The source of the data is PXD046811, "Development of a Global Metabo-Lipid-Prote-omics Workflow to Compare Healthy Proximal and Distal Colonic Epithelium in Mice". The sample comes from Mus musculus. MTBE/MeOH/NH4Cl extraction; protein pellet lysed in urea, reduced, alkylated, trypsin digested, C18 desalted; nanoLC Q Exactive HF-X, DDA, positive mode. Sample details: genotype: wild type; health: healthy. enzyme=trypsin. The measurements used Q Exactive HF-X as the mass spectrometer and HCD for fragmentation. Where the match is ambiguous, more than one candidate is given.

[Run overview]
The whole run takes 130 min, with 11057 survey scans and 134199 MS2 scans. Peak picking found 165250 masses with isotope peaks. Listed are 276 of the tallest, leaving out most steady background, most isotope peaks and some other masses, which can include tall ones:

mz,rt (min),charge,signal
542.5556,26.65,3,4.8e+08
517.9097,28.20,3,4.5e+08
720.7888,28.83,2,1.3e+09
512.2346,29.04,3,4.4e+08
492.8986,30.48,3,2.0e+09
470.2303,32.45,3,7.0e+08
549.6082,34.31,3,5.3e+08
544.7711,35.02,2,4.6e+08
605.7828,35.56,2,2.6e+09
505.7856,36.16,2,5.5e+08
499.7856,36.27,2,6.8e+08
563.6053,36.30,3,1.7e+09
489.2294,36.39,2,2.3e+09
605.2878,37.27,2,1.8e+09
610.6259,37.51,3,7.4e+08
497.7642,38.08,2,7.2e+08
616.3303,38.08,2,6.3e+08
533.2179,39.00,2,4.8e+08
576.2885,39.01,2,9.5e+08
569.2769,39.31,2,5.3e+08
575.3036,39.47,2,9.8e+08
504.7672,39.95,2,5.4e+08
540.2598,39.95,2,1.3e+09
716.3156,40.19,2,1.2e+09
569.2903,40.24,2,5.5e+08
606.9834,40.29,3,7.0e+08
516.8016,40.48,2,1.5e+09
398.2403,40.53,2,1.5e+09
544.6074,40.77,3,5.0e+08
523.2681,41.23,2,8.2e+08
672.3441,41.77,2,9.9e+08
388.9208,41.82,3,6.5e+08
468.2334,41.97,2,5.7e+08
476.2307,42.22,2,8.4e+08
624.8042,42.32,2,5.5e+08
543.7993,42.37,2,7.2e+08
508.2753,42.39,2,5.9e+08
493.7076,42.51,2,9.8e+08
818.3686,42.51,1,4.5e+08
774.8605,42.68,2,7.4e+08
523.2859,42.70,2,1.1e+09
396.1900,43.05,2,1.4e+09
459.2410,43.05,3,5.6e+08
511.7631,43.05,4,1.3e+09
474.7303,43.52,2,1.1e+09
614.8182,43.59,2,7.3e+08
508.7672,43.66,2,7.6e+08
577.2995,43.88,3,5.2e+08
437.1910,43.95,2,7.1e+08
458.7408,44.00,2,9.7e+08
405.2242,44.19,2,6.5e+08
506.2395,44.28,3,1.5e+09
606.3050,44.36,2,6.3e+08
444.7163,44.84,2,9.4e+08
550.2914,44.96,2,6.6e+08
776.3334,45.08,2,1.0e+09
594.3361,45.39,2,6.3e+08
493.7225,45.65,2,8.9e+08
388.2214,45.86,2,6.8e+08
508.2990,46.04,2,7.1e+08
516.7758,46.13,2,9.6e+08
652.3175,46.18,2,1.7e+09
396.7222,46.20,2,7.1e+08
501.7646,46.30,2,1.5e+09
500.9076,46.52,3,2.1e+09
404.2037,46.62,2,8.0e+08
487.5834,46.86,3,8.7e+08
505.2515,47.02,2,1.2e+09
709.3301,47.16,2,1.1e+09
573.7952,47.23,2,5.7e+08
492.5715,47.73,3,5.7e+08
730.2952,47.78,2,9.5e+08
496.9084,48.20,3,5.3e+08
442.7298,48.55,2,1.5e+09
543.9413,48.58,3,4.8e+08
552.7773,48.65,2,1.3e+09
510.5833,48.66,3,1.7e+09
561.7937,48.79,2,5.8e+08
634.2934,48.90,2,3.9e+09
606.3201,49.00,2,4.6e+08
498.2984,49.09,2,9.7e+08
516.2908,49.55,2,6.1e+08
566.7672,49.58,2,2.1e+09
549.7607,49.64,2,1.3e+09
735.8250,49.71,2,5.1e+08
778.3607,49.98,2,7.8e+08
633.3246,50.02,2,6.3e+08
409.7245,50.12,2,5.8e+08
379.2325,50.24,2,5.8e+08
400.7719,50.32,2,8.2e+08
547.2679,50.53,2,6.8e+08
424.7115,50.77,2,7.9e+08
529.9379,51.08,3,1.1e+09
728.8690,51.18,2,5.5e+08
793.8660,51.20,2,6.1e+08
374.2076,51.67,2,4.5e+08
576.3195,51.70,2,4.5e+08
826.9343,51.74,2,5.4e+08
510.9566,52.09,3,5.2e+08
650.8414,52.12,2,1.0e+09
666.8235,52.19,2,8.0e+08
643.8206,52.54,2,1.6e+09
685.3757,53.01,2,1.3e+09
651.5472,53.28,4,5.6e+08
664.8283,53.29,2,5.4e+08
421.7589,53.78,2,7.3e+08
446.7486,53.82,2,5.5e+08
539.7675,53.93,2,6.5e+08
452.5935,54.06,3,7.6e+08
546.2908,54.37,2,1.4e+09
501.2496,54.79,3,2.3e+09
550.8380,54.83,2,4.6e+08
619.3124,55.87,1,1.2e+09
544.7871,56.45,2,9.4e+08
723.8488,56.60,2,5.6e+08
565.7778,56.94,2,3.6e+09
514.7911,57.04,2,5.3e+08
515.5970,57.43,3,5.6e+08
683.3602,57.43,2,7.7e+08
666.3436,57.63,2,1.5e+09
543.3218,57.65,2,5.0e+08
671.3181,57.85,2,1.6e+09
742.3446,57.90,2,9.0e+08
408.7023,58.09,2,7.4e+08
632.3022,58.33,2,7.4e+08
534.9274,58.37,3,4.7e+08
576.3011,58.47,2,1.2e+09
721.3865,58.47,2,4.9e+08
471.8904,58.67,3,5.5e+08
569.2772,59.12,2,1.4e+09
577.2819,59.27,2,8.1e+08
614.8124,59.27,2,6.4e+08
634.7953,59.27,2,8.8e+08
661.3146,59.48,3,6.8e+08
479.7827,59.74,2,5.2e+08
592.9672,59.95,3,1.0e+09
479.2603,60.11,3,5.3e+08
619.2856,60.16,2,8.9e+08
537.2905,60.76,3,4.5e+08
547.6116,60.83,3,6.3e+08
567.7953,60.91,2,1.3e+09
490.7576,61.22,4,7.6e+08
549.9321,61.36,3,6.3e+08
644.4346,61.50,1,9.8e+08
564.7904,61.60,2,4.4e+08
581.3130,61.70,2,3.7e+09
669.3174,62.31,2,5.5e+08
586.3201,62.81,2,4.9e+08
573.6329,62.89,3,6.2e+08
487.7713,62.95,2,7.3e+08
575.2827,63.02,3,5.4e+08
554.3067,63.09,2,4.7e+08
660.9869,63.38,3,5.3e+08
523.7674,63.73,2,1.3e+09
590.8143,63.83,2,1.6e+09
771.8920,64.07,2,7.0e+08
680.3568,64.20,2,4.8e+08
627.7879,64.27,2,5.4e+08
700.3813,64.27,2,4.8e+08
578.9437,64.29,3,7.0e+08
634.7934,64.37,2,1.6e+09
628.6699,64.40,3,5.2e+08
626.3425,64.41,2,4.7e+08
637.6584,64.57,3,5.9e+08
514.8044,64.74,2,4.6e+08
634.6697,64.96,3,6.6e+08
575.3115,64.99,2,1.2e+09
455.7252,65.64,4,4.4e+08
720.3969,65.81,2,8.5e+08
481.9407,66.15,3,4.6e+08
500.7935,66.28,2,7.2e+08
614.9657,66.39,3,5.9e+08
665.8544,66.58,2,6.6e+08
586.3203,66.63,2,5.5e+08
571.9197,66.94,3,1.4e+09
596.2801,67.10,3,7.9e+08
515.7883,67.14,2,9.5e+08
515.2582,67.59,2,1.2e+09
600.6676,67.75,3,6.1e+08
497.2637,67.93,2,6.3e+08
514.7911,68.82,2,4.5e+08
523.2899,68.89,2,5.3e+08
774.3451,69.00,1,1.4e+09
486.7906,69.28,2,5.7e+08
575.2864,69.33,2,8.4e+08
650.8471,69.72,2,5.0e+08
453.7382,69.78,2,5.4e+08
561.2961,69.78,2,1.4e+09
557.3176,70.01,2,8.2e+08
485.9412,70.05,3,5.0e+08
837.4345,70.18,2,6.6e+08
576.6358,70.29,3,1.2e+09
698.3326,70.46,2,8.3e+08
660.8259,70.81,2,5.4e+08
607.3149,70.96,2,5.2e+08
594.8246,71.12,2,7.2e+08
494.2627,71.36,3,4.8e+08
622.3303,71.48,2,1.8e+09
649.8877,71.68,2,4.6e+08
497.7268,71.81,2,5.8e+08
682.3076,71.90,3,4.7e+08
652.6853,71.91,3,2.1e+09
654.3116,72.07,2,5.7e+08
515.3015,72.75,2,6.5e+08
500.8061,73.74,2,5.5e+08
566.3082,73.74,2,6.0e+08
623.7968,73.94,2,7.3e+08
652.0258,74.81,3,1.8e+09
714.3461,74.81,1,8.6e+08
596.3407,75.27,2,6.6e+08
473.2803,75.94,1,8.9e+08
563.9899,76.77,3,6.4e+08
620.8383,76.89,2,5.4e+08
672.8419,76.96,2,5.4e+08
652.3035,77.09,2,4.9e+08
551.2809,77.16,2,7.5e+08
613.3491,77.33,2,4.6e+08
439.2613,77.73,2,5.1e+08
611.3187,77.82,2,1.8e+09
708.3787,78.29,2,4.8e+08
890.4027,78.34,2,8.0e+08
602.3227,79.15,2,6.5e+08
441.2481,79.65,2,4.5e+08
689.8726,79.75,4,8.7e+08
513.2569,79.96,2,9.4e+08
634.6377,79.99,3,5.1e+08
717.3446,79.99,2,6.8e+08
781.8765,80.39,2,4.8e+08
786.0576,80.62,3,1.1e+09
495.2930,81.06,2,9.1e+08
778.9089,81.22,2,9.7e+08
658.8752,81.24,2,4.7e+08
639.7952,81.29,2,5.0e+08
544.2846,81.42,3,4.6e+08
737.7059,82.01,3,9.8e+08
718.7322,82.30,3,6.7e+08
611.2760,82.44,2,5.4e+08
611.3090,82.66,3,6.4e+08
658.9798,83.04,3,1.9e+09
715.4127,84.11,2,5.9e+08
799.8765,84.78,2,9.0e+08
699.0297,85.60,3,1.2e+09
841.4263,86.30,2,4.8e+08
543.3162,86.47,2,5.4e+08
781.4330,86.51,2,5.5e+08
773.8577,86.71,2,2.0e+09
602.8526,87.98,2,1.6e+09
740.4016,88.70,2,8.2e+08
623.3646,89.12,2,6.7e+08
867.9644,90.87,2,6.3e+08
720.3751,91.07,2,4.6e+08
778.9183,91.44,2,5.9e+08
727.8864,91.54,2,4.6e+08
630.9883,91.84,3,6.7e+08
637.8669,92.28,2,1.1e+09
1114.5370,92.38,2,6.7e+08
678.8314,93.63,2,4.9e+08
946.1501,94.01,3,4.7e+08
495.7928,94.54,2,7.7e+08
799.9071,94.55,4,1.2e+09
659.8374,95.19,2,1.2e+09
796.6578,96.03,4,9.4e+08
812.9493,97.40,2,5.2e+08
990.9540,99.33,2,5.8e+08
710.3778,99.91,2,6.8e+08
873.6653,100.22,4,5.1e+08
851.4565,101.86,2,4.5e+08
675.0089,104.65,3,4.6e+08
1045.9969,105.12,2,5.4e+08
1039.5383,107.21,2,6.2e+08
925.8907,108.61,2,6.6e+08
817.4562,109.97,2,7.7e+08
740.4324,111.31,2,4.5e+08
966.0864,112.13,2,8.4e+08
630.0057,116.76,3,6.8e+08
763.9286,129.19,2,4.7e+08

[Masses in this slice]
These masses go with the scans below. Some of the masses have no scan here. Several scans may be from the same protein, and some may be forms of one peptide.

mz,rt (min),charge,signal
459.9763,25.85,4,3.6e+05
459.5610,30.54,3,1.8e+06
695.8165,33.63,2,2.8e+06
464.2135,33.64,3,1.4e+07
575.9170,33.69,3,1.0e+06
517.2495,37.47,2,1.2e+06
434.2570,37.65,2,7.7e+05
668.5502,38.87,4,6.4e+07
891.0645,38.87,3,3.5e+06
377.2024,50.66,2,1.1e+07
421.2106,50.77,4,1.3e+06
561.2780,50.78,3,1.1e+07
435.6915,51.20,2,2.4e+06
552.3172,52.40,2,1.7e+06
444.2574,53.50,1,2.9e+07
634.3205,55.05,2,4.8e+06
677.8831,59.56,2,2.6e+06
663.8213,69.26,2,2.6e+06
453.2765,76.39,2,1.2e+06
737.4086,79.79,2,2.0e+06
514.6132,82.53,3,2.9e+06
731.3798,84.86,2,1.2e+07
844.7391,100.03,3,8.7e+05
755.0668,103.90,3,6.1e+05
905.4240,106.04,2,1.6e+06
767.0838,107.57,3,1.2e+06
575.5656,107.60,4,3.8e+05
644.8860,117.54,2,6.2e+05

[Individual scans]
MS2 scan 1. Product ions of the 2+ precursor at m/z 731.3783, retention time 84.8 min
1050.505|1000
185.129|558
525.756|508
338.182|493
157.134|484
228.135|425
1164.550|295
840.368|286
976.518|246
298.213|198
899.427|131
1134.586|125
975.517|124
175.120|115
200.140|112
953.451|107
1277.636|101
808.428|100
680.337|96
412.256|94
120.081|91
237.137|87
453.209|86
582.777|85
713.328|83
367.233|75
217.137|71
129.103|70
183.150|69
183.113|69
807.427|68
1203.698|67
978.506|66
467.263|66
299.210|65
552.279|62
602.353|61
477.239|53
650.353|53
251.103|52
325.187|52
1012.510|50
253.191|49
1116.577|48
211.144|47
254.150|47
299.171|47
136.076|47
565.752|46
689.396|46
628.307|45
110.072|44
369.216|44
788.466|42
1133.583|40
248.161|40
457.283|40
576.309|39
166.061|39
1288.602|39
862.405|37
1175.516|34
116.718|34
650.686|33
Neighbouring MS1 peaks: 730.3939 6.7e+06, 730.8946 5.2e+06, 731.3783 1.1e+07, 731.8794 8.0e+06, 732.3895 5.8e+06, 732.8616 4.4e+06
Likeliest peptide: AILNPLC(+57.02)QVDYR (99%)
Source protein: Protein transport protein Sec23B (Sec23b, Q9D662)
Fragment annotation:
136.076 → imm Y
157.134 → a2
175.120 → y1
183.150 → PL-CO internal
185.129 → b2
211.144 → PL internal
298.213 → b3
325.187 → LNP internal
338.182 → y2
412.256 → b4
453.209 → y3
525.756 → y8(2+)
552.279 → y4
582.777 → y9(2+)
680.337 → y5
713.328 → PLC(+57.02)QVD internal
840.368 → y6
953.451 → y7
1050.505 → y8
1164.550 → y9
1277.636 → y10
Another precursor seems to contribute: GGLVGTPAPFSIDTK [z=2] - b3 228.135, y2 248.161, y7 807.427, y9 975.517, y11 1133.583

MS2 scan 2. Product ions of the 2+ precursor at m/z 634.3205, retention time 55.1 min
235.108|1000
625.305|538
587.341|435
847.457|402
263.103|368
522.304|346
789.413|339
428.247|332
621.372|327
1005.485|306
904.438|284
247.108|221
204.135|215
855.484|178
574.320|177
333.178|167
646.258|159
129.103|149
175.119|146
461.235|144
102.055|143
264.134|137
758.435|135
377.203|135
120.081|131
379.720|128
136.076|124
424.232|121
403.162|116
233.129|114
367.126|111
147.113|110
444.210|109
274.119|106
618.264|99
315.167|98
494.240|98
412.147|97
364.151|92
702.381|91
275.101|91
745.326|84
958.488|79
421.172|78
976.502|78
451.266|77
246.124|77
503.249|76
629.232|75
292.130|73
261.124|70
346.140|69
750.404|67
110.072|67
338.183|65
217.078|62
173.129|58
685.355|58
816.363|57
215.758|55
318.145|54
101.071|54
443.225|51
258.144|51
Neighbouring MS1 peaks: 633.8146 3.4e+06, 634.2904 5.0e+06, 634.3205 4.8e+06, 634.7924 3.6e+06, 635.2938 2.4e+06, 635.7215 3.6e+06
Likeliest peptide: QYEPYPITEK (90%)
Source protein: Secretogranin-1 (Chgb, P16014)
Fragment annotation:
101.071 → a1
102.055 → imm E
129.103 → y1-H2O
136.076 → imm Y
147.113 → y1
258.144 → y2-H2O
264.134 → a2
274.119 → b2-H2O
275.101 → b2-NH3
292.130 → b2
377.203 → y3
403.162 → b3-H2O
421.172 → b3
424.232 → y7(2+)
587.341 → y5
625.305 → p-H2O(2+)
750.404 → y6
847.457 → y7
958.488 → y8-H2O
976.502 → y8
Another precursor seems to contribute: DFTDSQLQEGK [z=2] - y2 204.135, b2 263.103, y3 333.178, b3 364.151, y4 461.235, y5 574.320, y6 702.381, y7 789.413, y8 904.438, y9 1005.485

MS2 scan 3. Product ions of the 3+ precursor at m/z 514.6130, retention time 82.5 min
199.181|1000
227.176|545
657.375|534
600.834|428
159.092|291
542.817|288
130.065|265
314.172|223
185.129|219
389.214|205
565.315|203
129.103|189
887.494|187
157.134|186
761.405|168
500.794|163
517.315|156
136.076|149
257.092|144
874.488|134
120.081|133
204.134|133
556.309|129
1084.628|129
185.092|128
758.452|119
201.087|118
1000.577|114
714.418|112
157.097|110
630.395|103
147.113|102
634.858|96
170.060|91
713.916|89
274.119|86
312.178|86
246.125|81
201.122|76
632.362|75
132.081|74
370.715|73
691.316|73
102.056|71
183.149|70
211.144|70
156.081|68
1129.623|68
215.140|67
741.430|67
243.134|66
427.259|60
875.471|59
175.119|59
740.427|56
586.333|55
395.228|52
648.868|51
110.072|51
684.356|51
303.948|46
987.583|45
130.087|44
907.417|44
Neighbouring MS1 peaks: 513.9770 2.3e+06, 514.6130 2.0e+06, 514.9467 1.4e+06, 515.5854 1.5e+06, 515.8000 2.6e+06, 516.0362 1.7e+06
Likeliest peptide: WSPSPLIEDLKEK (99%)
Source protein: Acyl-CoA dehydrogenase family member 10 (Acad10, Q8K370)
Fragment annotation:
102.056 → imm E
129.103 → y1-H2O
130.087 → y1-NH3
147.113 → y1
159.092 → imm W
246.125 → a2
274.119 → b2
542.817 → y9(2+)
586.333 → y10(2+)
632.362 → y5
634.858 → y11(2+)
761.405 → y6
874.488 → y7
987.583 → y8
1084.628 → y9
Another precursor seems to contribute: ILLAELEQLKGQGK [z=3] - y2 204.134, b2 227.176, y4 389.214, y6 630.395, y7 758.452, y8 887.494, y9 1000.577, y10 1129.623

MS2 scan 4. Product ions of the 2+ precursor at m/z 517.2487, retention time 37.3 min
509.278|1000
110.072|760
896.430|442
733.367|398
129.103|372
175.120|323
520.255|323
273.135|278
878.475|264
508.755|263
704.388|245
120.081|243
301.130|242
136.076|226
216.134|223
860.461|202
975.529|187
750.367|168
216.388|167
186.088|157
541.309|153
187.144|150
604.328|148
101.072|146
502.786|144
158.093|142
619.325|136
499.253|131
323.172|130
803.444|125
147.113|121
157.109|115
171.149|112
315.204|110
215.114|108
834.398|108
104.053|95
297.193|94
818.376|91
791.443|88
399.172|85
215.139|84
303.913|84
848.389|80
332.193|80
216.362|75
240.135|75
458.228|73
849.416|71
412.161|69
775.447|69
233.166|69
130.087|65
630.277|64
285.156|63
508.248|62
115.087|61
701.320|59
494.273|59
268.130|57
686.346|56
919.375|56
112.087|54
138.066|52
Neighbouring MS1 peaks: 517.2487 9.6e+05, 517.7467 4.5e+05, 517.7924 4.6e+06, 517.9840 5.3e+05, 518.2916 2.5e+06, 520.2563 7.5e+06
Likeliest peptide: HYEMLANR (98%)
Source protein: Protein transport protein Sec23B (Sec23b, Q9D662)
Fragment annotation:
104.053 → imm M
110.072 → imm H
112.087 → imm R-NH3
136.076 → imm Y
157.109 → y1-H2O
158.093 → y1-NH3
175.120 → y1
273.135 → a2
301.130 → b2
412.161 → b3-H2O
508.248 → p-H2O(2+)
604.328 → y5
733.367 → y6
896.430 → y7
Another precursor seems to contribute: RSSPIYVGR [z=2] - y4 494.273, b5 541.309, y7 791.443, b7 803.444, b8 860.461, y8 878.475

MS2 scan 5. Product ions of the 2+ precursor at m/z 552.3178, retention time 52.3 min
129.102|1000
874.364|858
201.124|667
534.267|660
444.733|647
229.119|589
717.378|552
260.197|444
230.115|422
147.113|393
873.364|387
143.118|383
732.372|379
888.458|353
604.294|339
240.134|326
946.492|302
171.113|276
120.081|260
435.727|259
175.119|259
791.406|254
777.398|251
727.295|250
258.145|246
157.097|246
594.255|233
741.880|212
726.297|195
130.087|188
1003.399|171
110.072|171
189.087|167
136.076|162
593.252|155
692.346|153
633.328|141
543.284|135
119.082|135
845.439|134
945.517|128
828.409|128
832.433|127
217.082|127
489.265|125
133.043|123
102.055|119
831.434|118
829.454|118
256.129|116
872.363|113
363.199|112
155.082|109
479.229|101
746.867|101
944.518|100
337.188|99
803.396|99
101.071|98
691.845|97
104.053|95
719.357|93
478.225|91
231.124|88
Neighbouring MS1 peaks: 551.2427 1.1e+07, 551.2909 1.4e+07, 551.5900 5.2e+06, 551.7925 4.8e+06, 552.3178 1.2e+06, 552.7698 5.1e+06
Likeliest peptide: none found
Seems to contain ions of: GVTQIDNDLK [z=2] - y1 147.113, b2 157.097, b3 258.145, y2 260.197, y4 489.265, y5 604.294, y6 717.378, y7 845.439

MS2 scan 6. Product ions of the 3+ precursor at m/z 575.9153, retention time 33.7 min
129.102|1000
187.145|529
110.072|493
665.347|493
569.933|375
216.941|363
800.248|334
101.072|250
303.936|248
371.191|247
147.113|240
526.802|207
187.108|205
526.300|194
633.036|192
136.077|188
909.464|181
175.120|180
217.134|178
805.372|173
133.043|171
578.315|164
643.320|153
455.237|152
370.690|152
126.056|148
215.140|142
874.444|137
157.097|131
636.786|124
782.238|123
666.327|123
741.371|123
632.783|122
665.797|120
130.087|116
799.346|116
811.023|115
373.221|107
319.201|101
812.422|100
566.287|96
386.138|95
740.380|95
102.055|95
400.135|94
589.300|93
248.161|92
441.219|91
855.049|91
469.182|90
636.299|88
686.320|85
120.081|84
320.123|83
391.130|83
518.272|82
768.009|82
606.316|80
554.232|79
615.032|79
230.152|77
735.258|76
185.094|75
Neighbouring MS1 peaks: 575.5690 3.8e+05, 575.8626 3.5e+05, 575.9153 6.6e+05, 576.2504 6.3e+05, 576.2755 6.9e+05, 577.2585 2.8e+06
Likeliest peptide: QSC(+57.02)GHSC(+57.02)PFSSTAATK (99%)
Source protein: MMS19 nucleotide excision repair protein homolog (Mms19, Q9D071)
Fragment annotation:
101.072 → a1
110.072 → imm H
120.081 → imm F
129.102 → y1-H2O
130.087 → y1-NH3
133.043 → imm C(cam)
147.113 → y1
187.108 → y4-NH3(2+)
230.152 → y2-H2O
248.161 → y2
319.201 → y3
320.123 → b6-H2O(2+)
400.135 → b7-H2O(2+)
455.237 → y9(2+)
578.315 → y6
665.347 → y7
799.346 → y15(2+)
800.248 → b7-NH3
812.422 → y8
909.464 → y9

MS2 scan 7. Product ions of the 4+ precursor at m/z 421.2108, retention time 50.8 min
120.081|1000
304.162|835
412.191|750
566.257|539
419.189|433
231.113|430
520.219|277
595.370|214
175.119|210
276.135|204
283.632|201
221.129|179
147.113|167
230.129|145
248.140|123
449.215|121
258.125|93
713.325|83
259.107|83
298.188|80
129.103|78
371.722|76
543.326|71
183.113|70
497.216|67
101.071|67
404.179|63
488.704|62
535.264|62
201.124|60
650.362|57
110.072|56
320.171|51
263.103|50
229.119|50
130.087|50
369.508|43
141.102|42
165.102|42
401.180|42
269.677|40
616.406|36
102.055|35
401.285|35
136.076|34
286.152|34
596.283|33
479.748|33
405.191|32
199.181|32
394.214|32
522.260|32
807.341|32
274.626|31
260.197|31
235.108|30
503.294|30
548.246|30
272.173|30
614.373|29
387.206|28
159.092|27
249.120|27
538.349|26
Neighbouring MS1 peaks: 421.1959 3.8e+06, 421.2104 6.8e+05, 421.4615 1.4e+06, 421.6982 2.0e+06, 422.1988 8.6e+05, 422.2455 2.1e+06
Likeliest peptide: RYEFQGNHFQVTR (99%)
Source protein: Dipeptidyl peptidase 3 (Dpp3, Q99KK7)
Fragment annotation:
101.071 → imm Q
102.055 → imm E
110.072 → imm H
120.081 → imm F
136.076 → imm Y
175.119 → y1
320.171 → b2
394.214 → y6(2+)
449.215 → b3
479.748 → y8(2+)
503.294 → y4
535.264 → y9-NH3(2+)
596.283 → b4
650.362 → y5

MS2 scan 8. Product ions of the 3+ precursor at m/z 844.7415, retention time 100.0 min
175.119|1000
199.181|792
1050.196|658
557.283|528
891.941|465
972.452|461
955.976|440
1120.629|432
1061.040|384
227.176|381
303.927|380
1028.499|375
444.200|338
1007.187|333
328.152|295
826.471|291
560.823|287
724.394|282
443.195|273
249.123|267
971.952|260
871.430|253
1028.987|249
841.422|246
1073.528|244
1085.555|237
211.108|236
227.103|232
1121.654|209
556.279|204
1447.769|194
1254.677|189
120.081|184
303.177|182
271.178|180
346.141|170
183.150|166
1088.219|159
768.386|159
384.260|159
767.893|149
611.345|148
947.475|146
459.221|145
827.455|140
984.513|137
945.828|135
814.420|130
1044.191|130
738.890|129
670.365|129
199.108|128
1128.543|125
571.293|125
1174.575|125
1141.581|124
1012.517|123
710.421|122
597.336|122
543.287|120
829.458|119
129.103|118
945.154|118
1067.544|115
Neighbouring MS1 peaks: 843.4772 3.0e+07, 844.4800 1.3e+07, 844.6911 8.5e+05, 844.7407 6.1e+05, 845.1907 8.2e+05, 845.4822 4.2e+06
Likeliest peptide: EFSLLTTNEHWTPC(+57.02)ILNEAEK (90%)
Source protein: Intermembrane lipid transfer protein VPS13C (Vps13c, Q8BX70)
Fragment annotation:
120.081 → imm F
129.103 → y1-H2O
249.123 → a2
346.141 → b3-H2O
459.221 → b4-H2O
971.952 → y16(2+)
972.452 → y16(2+) isotope
1028.499 → y17(2+)
1028.987 → b17(2+)
1073.528 → y9
1128.543 → y19(2+)
1174.575 → y10

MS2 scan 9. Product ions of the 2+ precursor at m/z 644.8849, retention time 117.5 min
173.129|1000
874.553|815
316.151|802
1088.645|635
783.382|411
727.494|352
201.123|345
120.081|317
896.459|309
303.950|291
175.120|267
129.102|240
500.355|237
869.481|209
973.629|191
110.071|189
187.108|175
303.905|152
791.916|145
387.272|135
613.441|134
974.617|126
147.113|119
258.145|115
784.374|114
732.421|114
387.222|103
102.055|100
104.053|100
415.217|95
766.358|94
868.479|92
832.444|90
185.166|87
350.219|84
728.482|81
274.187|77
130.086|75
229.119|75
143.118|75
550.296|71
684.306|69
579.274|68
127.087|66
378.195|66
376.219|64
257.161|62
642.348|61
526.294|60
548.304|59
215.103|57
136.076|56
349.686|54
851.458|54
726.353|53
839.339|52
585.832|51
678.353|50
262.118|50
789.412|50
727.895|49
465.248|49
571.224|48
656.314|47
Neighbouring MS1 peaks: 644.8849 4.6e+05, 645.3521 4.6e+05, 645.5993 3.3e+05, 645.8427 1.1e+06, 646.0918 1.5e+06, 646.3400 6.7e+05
Likeliest peptide: SLDVFNIILVR (99%)
Source protein: Intermembrane lipid transfer protein VPS13C (Vps13c, Q8BX70)
Fragment annotation:
120.081 → imm F
173.129 → a2
175.120 → y1
187.108 → DV-CO internal
201.123 → b2
215.103 → DV internal
229.119 → LD internal
257.161 → y2-NH3
262.118 → FN internal
274.187 → y2
316.151 → b3
387.222 → a4
387.272 → y3
415.217 → b4
500.355 → y4
613.441 → y5
789.412 → b7
874.553 → y7
973.629 → y8
1088.645 → y9

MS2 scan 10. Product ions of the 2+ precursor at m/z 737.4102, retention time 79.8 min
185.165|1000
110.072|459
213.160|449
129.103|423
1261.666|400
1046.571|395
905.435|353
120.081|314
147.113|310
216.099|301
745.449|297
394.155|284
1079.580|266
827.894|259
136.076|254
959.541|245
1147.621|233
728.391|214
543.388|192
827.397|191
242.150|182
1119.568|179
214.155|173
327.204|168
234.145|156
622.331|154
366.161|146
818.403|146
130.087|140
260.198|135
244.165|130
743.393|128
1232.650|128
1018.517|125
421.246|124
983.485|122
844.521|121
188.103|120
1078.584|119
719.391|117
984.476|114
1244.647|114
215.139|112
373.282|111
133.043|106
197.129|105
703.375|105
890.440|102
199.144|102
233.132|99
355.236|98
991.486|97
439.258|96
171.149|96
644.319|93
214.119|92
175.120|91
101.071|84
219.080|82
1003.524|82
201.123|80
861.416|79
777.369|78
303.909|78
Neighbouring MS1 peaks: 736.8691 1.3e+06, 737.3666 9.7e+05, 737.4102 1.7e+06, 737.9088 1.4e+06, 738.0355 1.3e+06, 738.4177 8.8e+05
Likeliest peptide: IVNTSDVSDGILLK (99%)
Source protein: Intermembrane lipid transfer protein VPS13C (Vps13c, Q8BX70)
Fragment annotation:
129.103 → y1-H2O
130.087 → y1-NH3
147.113 → y1
185.165 → a2
213.160 → b2
260.198 → y2
327.204 → b3
373.282 → y3
543.388 → y5
622.331 → y12-H2O(2+)
745.449 → y7
844.521 → y8
959.541 → y9
1046.571 → y10
1147.621 → y11
1244.647 → y12-NH3
1261.666 → y12

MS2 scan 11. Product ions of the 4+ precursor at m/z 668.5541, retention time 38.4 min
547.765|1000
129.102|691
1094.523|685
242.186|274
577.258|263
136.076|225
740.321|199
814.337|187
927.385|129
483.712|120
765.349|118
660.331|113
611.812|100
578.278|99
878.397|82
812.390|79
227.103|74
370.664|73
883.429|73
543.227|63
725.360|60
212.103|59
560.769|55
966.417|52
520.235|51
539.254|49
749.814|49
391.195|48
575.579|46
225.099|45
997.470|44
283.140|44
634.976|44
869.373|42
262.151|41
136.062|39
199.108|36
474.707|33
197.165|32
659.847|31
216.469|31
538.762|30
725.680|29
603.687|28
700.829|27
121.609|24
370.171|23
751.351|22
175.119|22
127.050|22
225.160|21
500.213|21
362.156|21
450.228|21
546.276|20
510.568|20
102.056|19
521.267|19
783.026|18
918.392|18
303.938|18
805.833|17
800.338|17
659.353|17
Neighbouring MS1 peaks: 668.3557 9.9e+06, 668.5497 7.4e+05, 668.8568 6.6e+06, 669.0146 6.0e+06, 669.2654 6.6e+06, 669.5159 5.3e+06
Likeliest peptide: RSHHLAHYRASEEEPEYGEESR via the M+2 peak (90%)
Source protein: Secretogranin-1 (Chgb, P16014)
Fragment annotation:
102.056 → imm E
136.076 → imm Y
175.119 → y1
262.151 → y2
370.664 → y6(2+)
391.195 → y3
474.707 → y8-H2O(2+)
483.712 → y8(2+)
520.235 → y4
577.258 → y5
740.321 → y6
966.417 → y8

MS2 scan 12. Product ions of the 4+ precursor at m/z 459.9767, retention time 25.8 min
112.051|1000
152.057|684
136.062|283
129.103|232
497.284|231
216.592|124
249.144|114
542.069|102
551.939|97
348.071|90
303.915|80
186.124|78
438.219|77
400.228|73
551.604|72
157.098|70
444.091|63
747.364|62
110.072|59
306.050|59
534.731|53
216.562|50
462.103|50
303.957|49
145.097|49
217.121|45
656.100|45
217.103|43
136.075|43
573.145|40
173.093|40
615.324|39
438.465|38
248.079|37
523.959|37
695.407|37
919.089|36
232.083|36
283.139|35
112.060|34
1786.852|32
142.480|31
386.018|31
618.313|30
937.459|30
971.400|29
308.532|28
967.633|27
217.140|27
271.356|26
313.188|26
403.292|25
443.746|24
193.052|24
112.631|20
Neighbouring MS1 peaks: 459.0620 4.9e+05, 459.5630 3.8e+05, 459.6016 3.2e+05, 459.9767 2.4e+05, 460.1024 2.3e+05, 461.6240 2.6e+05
Likeliest peptide: SPGTRPEDEADGKPPQR (65%)
Source protein: Sodium- and chloride-dependent taurine transporter (Slc6a6, O35316), if the peptide is right
Fragment annotation:
157.098 → a2
249.144 → y4(2+)
313.188 → y5(2+)
400.228 → y3
438.219 → y16(4+)
497.284 → y4
551.604 → y15(3+)
551.939 → y15(3+) isotope

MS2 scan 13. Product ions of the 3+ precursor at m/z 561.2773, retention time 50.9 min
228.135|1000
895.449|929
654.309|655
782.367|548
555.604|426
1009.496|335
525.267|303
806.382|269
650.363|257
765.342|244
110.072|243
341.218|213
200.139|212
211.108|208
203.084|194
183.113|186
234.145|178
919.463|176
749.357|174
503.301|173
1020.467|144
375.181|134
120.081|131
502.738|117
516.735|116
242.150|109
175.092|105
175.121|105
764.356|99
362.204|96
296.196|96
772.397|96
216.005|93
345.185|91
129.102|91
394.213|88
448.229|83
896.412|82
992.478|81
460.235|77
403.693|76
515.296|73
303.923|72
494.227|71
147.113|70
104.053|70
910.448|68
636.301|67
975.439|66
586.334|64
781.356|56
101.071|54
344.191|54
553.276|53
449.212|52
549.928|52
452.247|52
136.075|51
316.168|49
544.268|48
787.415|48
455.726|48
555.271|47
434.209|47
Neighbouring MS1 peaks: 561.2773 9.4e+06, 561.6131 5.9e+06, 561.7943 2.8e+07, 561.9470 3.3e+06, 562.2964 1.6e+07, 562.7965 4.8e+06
The same neutral mass as scan 7, at another charge and at about the same time. Shared peaks include that scan's b3, y1, y4, y5 and y6(2+).
Likeliest peptide: RYEFQGNHFQVTR (99%)
Source protein: Dipeptidyl peptidase 3 (Dpp3, Q99KK7)
Fragment annotation:
101.071 → imm Q
110.072 → imm H
120.081 → imm F
136.075 → imm Y
175.121 → y1
394.213 → y6(2+)
449.212 → b3
503.301 → y4
516.735 → b8(2+)
555.271 → p-H2O(3+)
555.604 → p-NH3(3+)
650.363 → y5
654.309 → b10(2+)
781.356 → b6
787.415 → y6

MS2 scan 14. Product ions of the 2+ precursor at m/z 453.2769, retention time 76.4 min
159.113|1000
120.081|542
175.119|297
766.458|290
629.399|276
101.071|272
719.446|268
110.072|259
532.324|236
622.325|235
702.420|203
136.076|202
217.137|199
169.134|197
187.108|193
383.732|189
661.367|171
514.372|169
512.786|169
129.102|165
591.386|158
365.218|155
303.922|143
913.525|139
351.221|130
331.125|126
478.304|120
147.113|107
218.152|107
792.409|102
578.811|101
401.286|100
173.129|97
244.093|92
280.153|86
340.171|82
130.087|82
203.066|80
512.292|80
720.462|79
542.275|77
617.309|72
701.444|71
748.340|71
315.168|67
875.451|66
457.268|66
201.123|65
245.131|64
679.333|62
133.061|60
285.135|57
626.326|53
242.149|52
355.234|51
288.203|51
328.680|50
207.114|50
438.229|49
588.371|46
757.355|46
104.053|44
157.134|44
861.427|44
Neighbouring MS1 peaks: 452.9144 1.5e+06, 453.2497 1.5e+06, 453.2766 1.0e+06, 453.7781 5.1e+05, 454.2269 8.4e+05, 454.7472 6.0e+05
Likeliest peptide: SVQLLFAK (99%)
Source protein: Intermembrane lipid transfer protein VPS13C (Vps13c, Q8BX70)
Fragment annotation:
101.071 → imm Q
120.081 → imm F
129.102 → y1-H2O
130.087 → y1-NH3
147.113 → y1
159.113 → a2
187.108 → b2
201.123 → y2-NH3
218.152 → y2
315.168 → b3
355.234 → QLL internal
365.218 → y3
478.304 → y4
591.386 → y5
702.420 → y6-NH3
719.446 → y6
Another precursor seems to contribute: LSDQFHDILIR [z=3] - y1 175.119, y2 288.203, y3 401.286, y4 514.372, y5 629.399, y6 766.458, y7 913.525

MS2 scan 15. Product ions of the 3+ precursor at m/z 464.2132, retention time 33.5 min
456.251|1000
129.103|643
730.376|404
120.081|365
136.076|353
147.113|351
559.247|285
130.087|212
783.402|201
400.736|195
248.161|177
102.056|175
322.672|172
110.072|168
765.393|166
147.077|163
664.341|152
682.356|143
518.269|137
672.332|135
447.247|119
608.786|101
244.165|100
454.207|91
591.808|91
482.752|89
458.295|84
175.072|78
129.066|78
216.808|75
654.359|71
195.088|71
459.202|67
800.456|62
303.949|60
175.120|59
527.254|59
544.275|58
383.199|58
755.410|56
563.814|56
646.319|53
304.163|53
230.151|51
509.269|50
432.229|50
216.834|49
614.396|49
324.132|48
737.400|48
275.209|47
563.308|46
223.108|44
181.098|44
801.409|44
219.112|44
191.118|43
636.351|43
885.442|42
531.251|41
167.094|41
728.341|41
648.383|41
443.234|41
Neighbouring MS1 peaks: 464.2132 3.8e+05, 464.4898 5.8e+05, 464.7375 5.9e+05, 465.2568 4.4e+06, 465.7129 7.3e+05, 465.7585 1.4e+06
Likeliest peptide: SSYEGHPLSEER (90%)
Source protein: Secretogranin-1 (Chgb, P16014)
Fragment annotation:
102.056 → imm E
110.072 → imm H
136.076 → imm Y
147.077 → a2
175.072 → b2
175.120 → y1
304.163 → y2
527.254 → y9(2+)
608.786 → y10(2+)
730.376 → y6

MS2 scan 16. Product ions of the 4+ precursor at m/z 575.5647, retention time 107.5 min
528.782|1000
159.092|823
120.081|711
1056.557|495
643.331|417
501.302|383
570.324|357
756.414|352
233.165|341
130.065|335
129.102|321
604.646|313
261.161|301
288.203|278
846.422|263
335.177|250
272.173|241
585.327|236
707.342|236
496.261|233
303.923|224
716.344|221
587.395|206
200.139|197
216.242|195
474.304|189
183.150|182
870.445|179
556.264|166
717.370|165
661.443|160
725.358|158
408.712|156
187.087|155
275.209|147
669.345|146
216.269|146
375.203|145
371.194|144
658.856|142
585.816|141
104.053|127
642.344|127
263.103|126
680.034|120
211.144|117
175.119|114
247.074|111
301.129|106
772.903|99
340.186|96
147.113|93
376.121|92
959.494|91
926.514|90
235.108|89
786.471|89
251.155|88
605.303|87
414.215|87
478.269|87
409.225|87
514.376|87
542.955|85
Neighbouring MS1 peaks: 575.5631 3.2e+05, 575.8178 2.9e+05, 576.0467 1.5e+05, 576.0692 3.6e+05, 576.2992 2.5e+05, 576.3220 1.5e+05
Likeliest peptide: AKAEGLWNLFLPLETDPEKK (99%)
Source protein: Acyl-CoA dehydrogenase family member 10 (Acad10, Q8K370)
Fragment annotation:
120.081 → imm F
129.102 → y1-H2O
147.113 → y1
159.092 → imm W
183.150 → LP-CO internal
200.139 → b2
211.144 → LP internal
233.165 → LF-CO internal
251.155 → y4(2+)
261.161 → LF internal
275.209 → y2
301.129 → WN internal
340.186 → PLE internal
371.194 → AEGL internal
375.203 → NLF internal
414.215 → LWN internal
501.302 → y4
528.782 → y9(2+)
556.264 → PLETD internal
570.324 → b6
585.327 → y10(2+)
658.856 → y11(2+)
717.370 → y6
756.414 → b7
846.422 → y7
870.445 → b8
959.494 → y8
1056.557 → y9
Another precursor seems to contribute: IRFHDFLGDSWGILFSHPR [z=4] - y1 175.119, y2 272.173, y4 496.261, y5 643.331, b5 669.345, y8 926.514

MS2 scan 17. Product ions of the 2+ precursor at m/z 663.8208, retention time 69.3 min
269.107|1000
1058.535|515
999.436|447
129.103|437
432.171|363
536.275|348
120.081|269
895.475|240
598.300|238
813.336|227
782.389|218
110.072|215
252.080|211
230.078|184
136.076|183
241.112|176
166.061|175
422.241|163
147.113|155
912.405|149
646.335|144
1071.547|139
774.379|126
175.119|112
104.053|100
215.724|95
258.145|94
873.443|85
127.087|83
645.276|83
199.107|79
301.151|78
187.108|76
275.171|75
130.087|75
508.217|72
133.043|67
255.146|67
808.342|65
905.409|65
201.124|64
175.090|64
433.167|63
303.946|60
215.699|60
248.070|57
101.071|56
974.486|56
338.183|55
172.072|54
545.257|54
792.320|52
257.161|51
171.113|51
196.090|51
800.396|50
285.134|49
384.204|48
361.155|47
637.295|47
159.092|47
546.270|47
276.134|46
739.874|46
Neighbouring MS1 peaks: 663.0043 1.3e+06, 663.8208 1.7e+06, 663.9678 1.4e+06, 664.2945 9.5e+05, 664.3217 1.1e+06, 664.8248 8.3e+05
Likeliest peptide: MHYISC(+57.02)IFQK (99%)
Source protein: Ankyrin repeat and MYND domain-containing protein 2 (Ankmy2, Q3TPE9)
Fragment annotation:
101.071 → imm Q
104.053 → imm M
110.072 → imm H
120.081 → imm F
129.103 → y1-H2O
130.087 → y1-NH3
133.043 → imm C(cam)
136.076 → imm Y
147.113 → y1
201.124 → IS internal
241.112 → a2
248.070 → SC(+57.02) internal
257.161 → y2-H2O
258.145 → y2-NH3
269.107 → b2
275.171 → y2
276.134 → FQ internal
361.155 → ISC(+57.02) internal
422.241 → y3
432.171 → b3
545.257 → b4
598.300 → y9(2+)
782.389 → y6
792.320 → b6
895.475 → y7
905.409 → b7
1058.535 → y8
Another precursor seems to contribute: GGDVSVC(+57.02)EWYR [z=2] - y1 175.119, b3 230.078, y2 338.183, y5 813.336, y6 912.405, y7 999.436

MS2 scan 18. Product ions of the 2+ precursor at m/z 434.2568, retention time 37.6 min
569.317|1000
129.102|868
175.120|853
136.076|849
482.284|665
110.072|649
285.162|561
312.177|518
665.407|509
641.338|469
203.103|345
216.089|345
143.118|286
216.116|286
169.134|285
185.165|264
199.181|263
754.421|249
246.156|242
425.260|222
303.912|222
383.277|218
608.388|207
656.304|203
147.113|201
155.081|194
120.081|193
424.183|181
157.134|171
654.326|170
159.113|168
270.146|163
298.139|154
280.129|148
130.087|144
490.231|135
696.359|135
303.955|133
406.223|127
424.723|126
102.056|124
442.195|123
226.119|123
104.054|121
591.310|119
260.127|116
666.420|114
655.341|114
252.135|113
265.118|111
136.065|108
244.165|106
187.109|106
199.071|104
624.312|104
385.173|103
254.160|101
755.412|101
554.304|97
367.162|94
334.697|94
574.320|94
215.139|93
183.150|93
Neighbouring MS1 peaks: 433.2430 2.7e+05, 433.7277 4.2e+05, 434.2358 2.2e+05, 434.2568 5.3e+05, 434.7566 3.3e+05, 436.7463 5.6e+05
Likeliest peptide: LLRPQGPS (99%)
Source protein: Intermembrane lipid transfer protein VPS13C (Vps13c, Q8BX70)
Fragment annotation:
199.181 → a2
203.103 → y2
260.127 → y3
383.277 → b3
608.388 → b5
624.312 → y6-NH3
641.338 → y6
665.407 → b6
754.421 → y7

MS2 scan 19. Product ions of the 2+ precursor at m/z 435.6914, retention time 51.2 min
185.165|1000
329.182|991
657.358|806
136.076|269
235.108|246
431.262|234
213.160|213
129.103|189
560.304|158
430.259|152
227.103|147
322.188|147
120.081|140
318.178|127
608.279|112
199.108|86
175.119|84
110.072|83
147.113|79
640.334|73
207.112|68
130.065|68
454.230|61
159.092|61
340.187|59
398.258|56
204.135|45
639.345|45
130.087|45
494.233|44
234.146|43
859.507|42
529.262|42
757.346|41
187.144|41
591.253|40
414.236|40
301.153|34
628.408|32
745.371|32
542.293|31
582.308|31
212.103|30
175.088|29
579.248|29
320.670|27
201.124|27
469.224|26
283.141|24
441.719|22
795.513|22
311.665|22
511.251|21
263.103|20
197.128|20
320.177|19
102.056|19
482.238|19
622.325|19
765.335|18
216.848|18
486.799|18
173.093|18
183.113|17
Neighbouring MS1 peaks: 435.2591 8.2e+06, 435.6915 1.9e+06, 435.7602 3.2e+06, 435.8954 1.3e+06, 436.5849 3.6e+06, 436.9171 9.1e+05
Likeliest peptide: DFNGDFR (90%)
Source protein: Protein transport protein Sec23B (Sec23b, Q9D662)
Fragment annotation:
120.081 → imm F
175.119 → y1
235.108 → a2
263.103 → b2
322.188 → y2
494.233 → y4
591.253 → y5-NH3
608.279 → y5
Another precursor seems to contribute: VIPELNGK [z=2] - y1 147.113, y2 204.135, b2 213.160, y3 318.178, y4 431.262, y5 560.304, y6 657.358

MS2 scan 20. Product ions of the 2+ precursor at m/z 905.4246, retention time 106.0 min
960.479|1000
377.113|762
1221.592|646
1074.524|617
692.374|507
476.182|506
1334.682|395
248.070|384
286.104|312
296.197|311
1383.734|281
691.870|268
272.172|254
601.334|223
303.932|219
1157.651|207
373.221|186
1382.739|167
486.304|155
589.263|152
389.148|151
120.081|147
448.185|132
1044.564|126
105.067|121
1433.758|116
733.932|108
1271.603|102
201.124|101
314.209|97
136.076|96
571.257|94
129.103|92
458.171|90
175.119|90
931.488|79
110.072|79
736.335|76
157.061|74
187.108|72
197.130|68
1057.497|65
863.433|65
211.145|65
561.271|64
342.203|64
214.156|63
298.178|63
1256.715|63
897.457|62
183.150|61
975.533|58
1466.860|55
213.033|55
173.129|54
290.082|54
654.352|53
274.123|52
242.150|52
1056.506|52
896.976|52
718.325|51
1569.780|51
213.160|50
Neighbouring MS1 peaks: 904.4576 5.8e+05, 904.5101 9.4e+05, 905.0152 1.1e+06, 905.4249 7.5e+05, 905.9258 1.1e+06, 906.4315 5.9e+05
Likeliest peptide: SC(+57.02)EVLFNPFDDITPR (99%)
Source protein: Spliceosome-associated protein CWC27 homolog (Cwc27, Q3TKY6)
Fragment annotation:
120.081 → imm F
175.119 → y1
213.160 → VL internal
248.070 → b2
272.172 → y2
290.082 → C(+57.02)E internal
342.203 → EVL internal
373.221 → y3
377.113 → b3
389.148 → C(+57.02)EV internal
448.185 → a4
458.171 → b4-H2O
476.182 → b4
486.304 → y4
561.271 → a5
571.257 → b5-H2O
589.263 → b5
601.334 → y5
718.325 → b6-H2O
736.335 → b6
863.433 → y7
960.479 → y8
1056.506 → y9-H2O
1057.497 → y9-NH3
1074.524 → y9
1221.592 → y10
1334.682 → y11

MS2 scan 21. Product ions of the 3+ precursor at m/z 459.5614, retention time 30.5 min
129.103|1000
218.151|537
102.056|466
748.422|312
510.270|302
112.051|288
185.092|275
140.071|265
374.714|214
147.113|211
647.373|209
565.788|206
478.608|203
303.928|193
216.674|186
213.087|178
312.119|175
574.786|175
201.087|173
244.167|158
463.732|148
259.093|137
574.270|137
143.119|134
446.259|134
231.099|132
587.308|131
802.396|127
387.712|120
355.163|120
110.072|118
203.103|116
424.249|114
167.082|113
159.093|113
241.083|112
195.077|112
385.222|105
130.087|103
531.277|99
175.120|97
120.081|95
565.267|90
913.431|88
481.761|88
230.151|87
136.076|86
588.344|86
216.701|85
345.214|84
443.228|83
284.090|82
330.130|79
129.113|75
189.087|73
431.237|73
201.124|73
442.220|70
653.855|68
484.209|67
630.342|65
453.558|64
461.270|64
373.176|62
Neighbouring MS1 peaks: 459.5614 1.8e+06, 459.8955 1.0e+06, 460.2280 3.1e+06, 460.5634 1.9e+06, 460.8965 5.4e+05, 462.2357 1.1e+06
Likeliest peptide: TKEDEWKDTPK (90%)
Source protein: Intermembrane lipid transfer protein VPS13C (Vps13c, Q8BX70)
Fragment annotation:
102.056 → imm E
129.103 → y1-H2O
130.087 → y1-NH3
147.113 → y1
159.093 → imm W
230.151 → b2
244.167 → y2
345.214 → y3
387.712 → y6(2+)
443.228 → y7-H2O(2+)
453.558 → p-H2O(3+)
565.267 → y9-H2O(2+)
574.270 → y9(2+)

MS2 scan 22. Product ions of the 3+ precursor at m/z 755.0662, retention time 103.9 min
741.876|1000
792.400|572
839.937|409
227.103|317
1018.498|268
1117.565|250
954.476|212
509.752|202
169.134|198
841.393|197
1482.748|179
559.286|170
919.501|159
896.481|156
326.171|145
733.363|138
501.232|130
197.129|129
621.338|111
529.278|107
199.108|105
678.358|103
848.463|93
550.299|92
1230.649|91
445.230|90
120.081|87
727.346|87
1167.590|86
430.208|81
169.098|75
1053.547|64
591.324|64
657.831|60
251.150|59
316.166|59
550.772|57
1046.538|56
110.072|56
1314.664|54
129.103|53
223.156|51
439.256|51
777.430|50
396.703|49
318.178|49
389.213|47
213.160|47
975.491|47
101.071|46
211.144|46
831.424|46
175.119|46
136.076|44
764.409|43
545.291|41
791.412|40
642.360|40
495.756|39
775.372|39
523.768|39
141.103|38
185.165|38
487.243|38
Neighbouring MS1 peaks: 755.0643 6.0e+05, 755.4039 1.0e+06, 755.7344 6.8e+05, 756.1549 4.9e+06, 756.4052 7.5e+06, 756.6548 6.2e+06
Likeliest peptide: LENRYDALAAQVAAEVQFVR (90%)
Source protein: Death-associated protein kinase 3 (Dapk3, O54784)
Fragment annotation:
101.071 → imm Q
120.081 → imm F
136.076 → imm Y
175.119 → y1
389.213 → y6(2+)
523.768 → b9(2+)
550.772 → b10-NH3(2+)
559.286 → b10(2+)
777.430 → y6
848.463 → y7
919.501 → y8
975.491 → b8
1117.565 → b10

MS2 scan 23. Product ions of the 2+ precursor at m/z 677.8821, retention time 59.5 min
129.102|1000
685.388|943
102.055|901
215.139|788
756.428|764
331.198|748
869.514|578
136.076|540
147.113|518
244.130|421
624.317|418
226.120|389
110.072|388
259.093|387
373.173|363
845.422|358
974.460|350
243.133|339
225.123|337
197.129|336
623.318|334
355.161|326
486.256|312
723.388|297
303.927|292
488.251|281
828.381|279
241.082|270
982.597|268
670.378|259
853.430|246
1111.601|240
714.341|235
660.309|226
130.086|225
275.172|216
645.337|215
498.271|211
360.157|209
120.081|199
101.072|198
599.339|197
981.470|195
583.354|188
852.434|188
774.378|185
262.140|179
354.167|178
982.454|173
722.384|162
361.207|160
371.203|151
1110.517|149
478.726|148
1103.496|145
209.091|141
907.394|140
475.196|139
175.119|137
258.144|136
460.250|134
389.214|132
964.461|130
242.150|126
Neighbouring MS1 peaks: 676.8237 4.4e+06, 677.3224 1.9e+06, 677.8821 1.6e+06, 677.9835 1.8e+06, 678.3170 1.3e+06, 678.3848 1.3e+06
Likeliest peptide: DKELLAPSGLPSK (99%)
Source protein: Kinesin-like protein KIF21A (Kif21a, Q9QXL2)
Fragment annotation:
102.055 → imm E
129.102 → y1-H2O
130.086 → y1-NH3
147.113 → y1
226.120 → b2-H2O
244.130 → b2
258.144 → SGL internal
331.198 → y3
355.161 → b3-H2O
373.173 → b3
486.256 → b4
599.339 → b5
670.378 → b6
685.388 → y7
756.428 → y8
869.514 → y9
982.597 → y10

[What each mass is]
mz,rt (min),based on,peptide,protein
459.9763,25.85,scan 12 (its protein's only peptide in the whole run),SPGTRPEDEADGKPPQR (uncertain),"Slc6a6, if the peptide is right (rests on one peptide)"
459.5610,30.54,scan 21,TKEDEWKDTPK,Vps13c
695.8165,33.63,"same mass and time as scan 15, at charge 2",SSYEGHPLSEER,Chgb
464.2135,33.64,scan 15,SSYEGHPLSEER,Chgb
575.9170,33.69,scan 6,QSC(+57.02)GHSC(+57.02)PFSSTAATK,Mms19
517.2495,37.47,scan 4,HYEMLANR,Sec23b
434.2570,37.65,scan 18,LLRPQGPS,Vps13c
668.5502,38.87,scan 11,RSHHLAHYRASEEEPEYGEESR via the M+2 peak,Chgb
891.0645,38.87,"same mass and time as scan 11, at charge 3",RSHHLAHYRASEEEPEYGEESR via the M+2 peak,Chgb
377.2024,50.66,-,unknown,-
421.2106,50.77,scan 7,RYEFQGNHFQVTR,Dpp3
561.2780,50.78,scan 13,RYEFQGNHFQVTR,Dpp3
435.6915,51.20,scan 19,DFNGDFR,Sec23b
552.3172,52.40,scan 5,unknown,-
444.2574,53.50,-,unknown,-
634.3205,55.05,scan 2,QYEPYPITEK,Chgb
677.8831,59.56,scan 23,DKELLAPSGLPSK,Kif21a
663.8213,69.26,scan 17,MHYISC(+57.02)IFQK,Ankmy2
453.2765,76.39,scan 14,SVQLLFAK,Vps13c
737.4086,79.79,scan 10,IVNTSDVSDGILLK,Vps13c
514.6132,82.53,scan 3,WSPSPLIEDLKEK,Acad10
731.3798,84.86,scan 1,AILNPLC(+57.02)QVDYR,Sec23b
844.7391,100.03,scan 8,EFSLLTTNEHWTPC(+57.02)ILNEAEK,Vps13c
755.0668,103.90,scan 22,LENRYDALAAQVAAEVQFVR,Dapk3
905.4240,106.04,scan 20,SC(+57.02)EVLFNPFDDITPR,Cwc27
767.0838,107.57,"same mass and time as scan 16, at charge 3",AKAEGLWNLFLPLETDPEKK,Acad10
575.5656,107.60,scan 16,AKAEGLWNLFLPLETDPEKK,Acad10
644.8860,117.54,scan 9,SLDVFNIILVR,Vps13c

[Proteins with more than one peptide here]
- Scans 1, 4 and 19: 3 peptides of Protein transport protein Sec23B (Sec23b, Q9D662). These scans cover residues 68-79, 332-339 and 395-401 of its 767 residues.
- Scans 2, 11 and 15: 3 peptides of Secretogranin-1 (Chgb, P16014). These scans cover residues 300-311, 332-353 and 503-512 of its 677 residues.
- Scans 3 and 16: 2 peptides of Acyl-CoA dehydrogenase family member 10 (Acad10, Q8K370). These scans cover residues 695-727 of its 1069 residues.
- Scans 8, 9, 10, 14, 18 and 21: 6 peptides of Intermembrane lipid transfer protein VPS13C (Vps13c, Q8BX70). These scans cover residues 224-244, 435-445, 754-761, 1492-1505, 2218-2228 and 3741-3748 of its 3748 residues.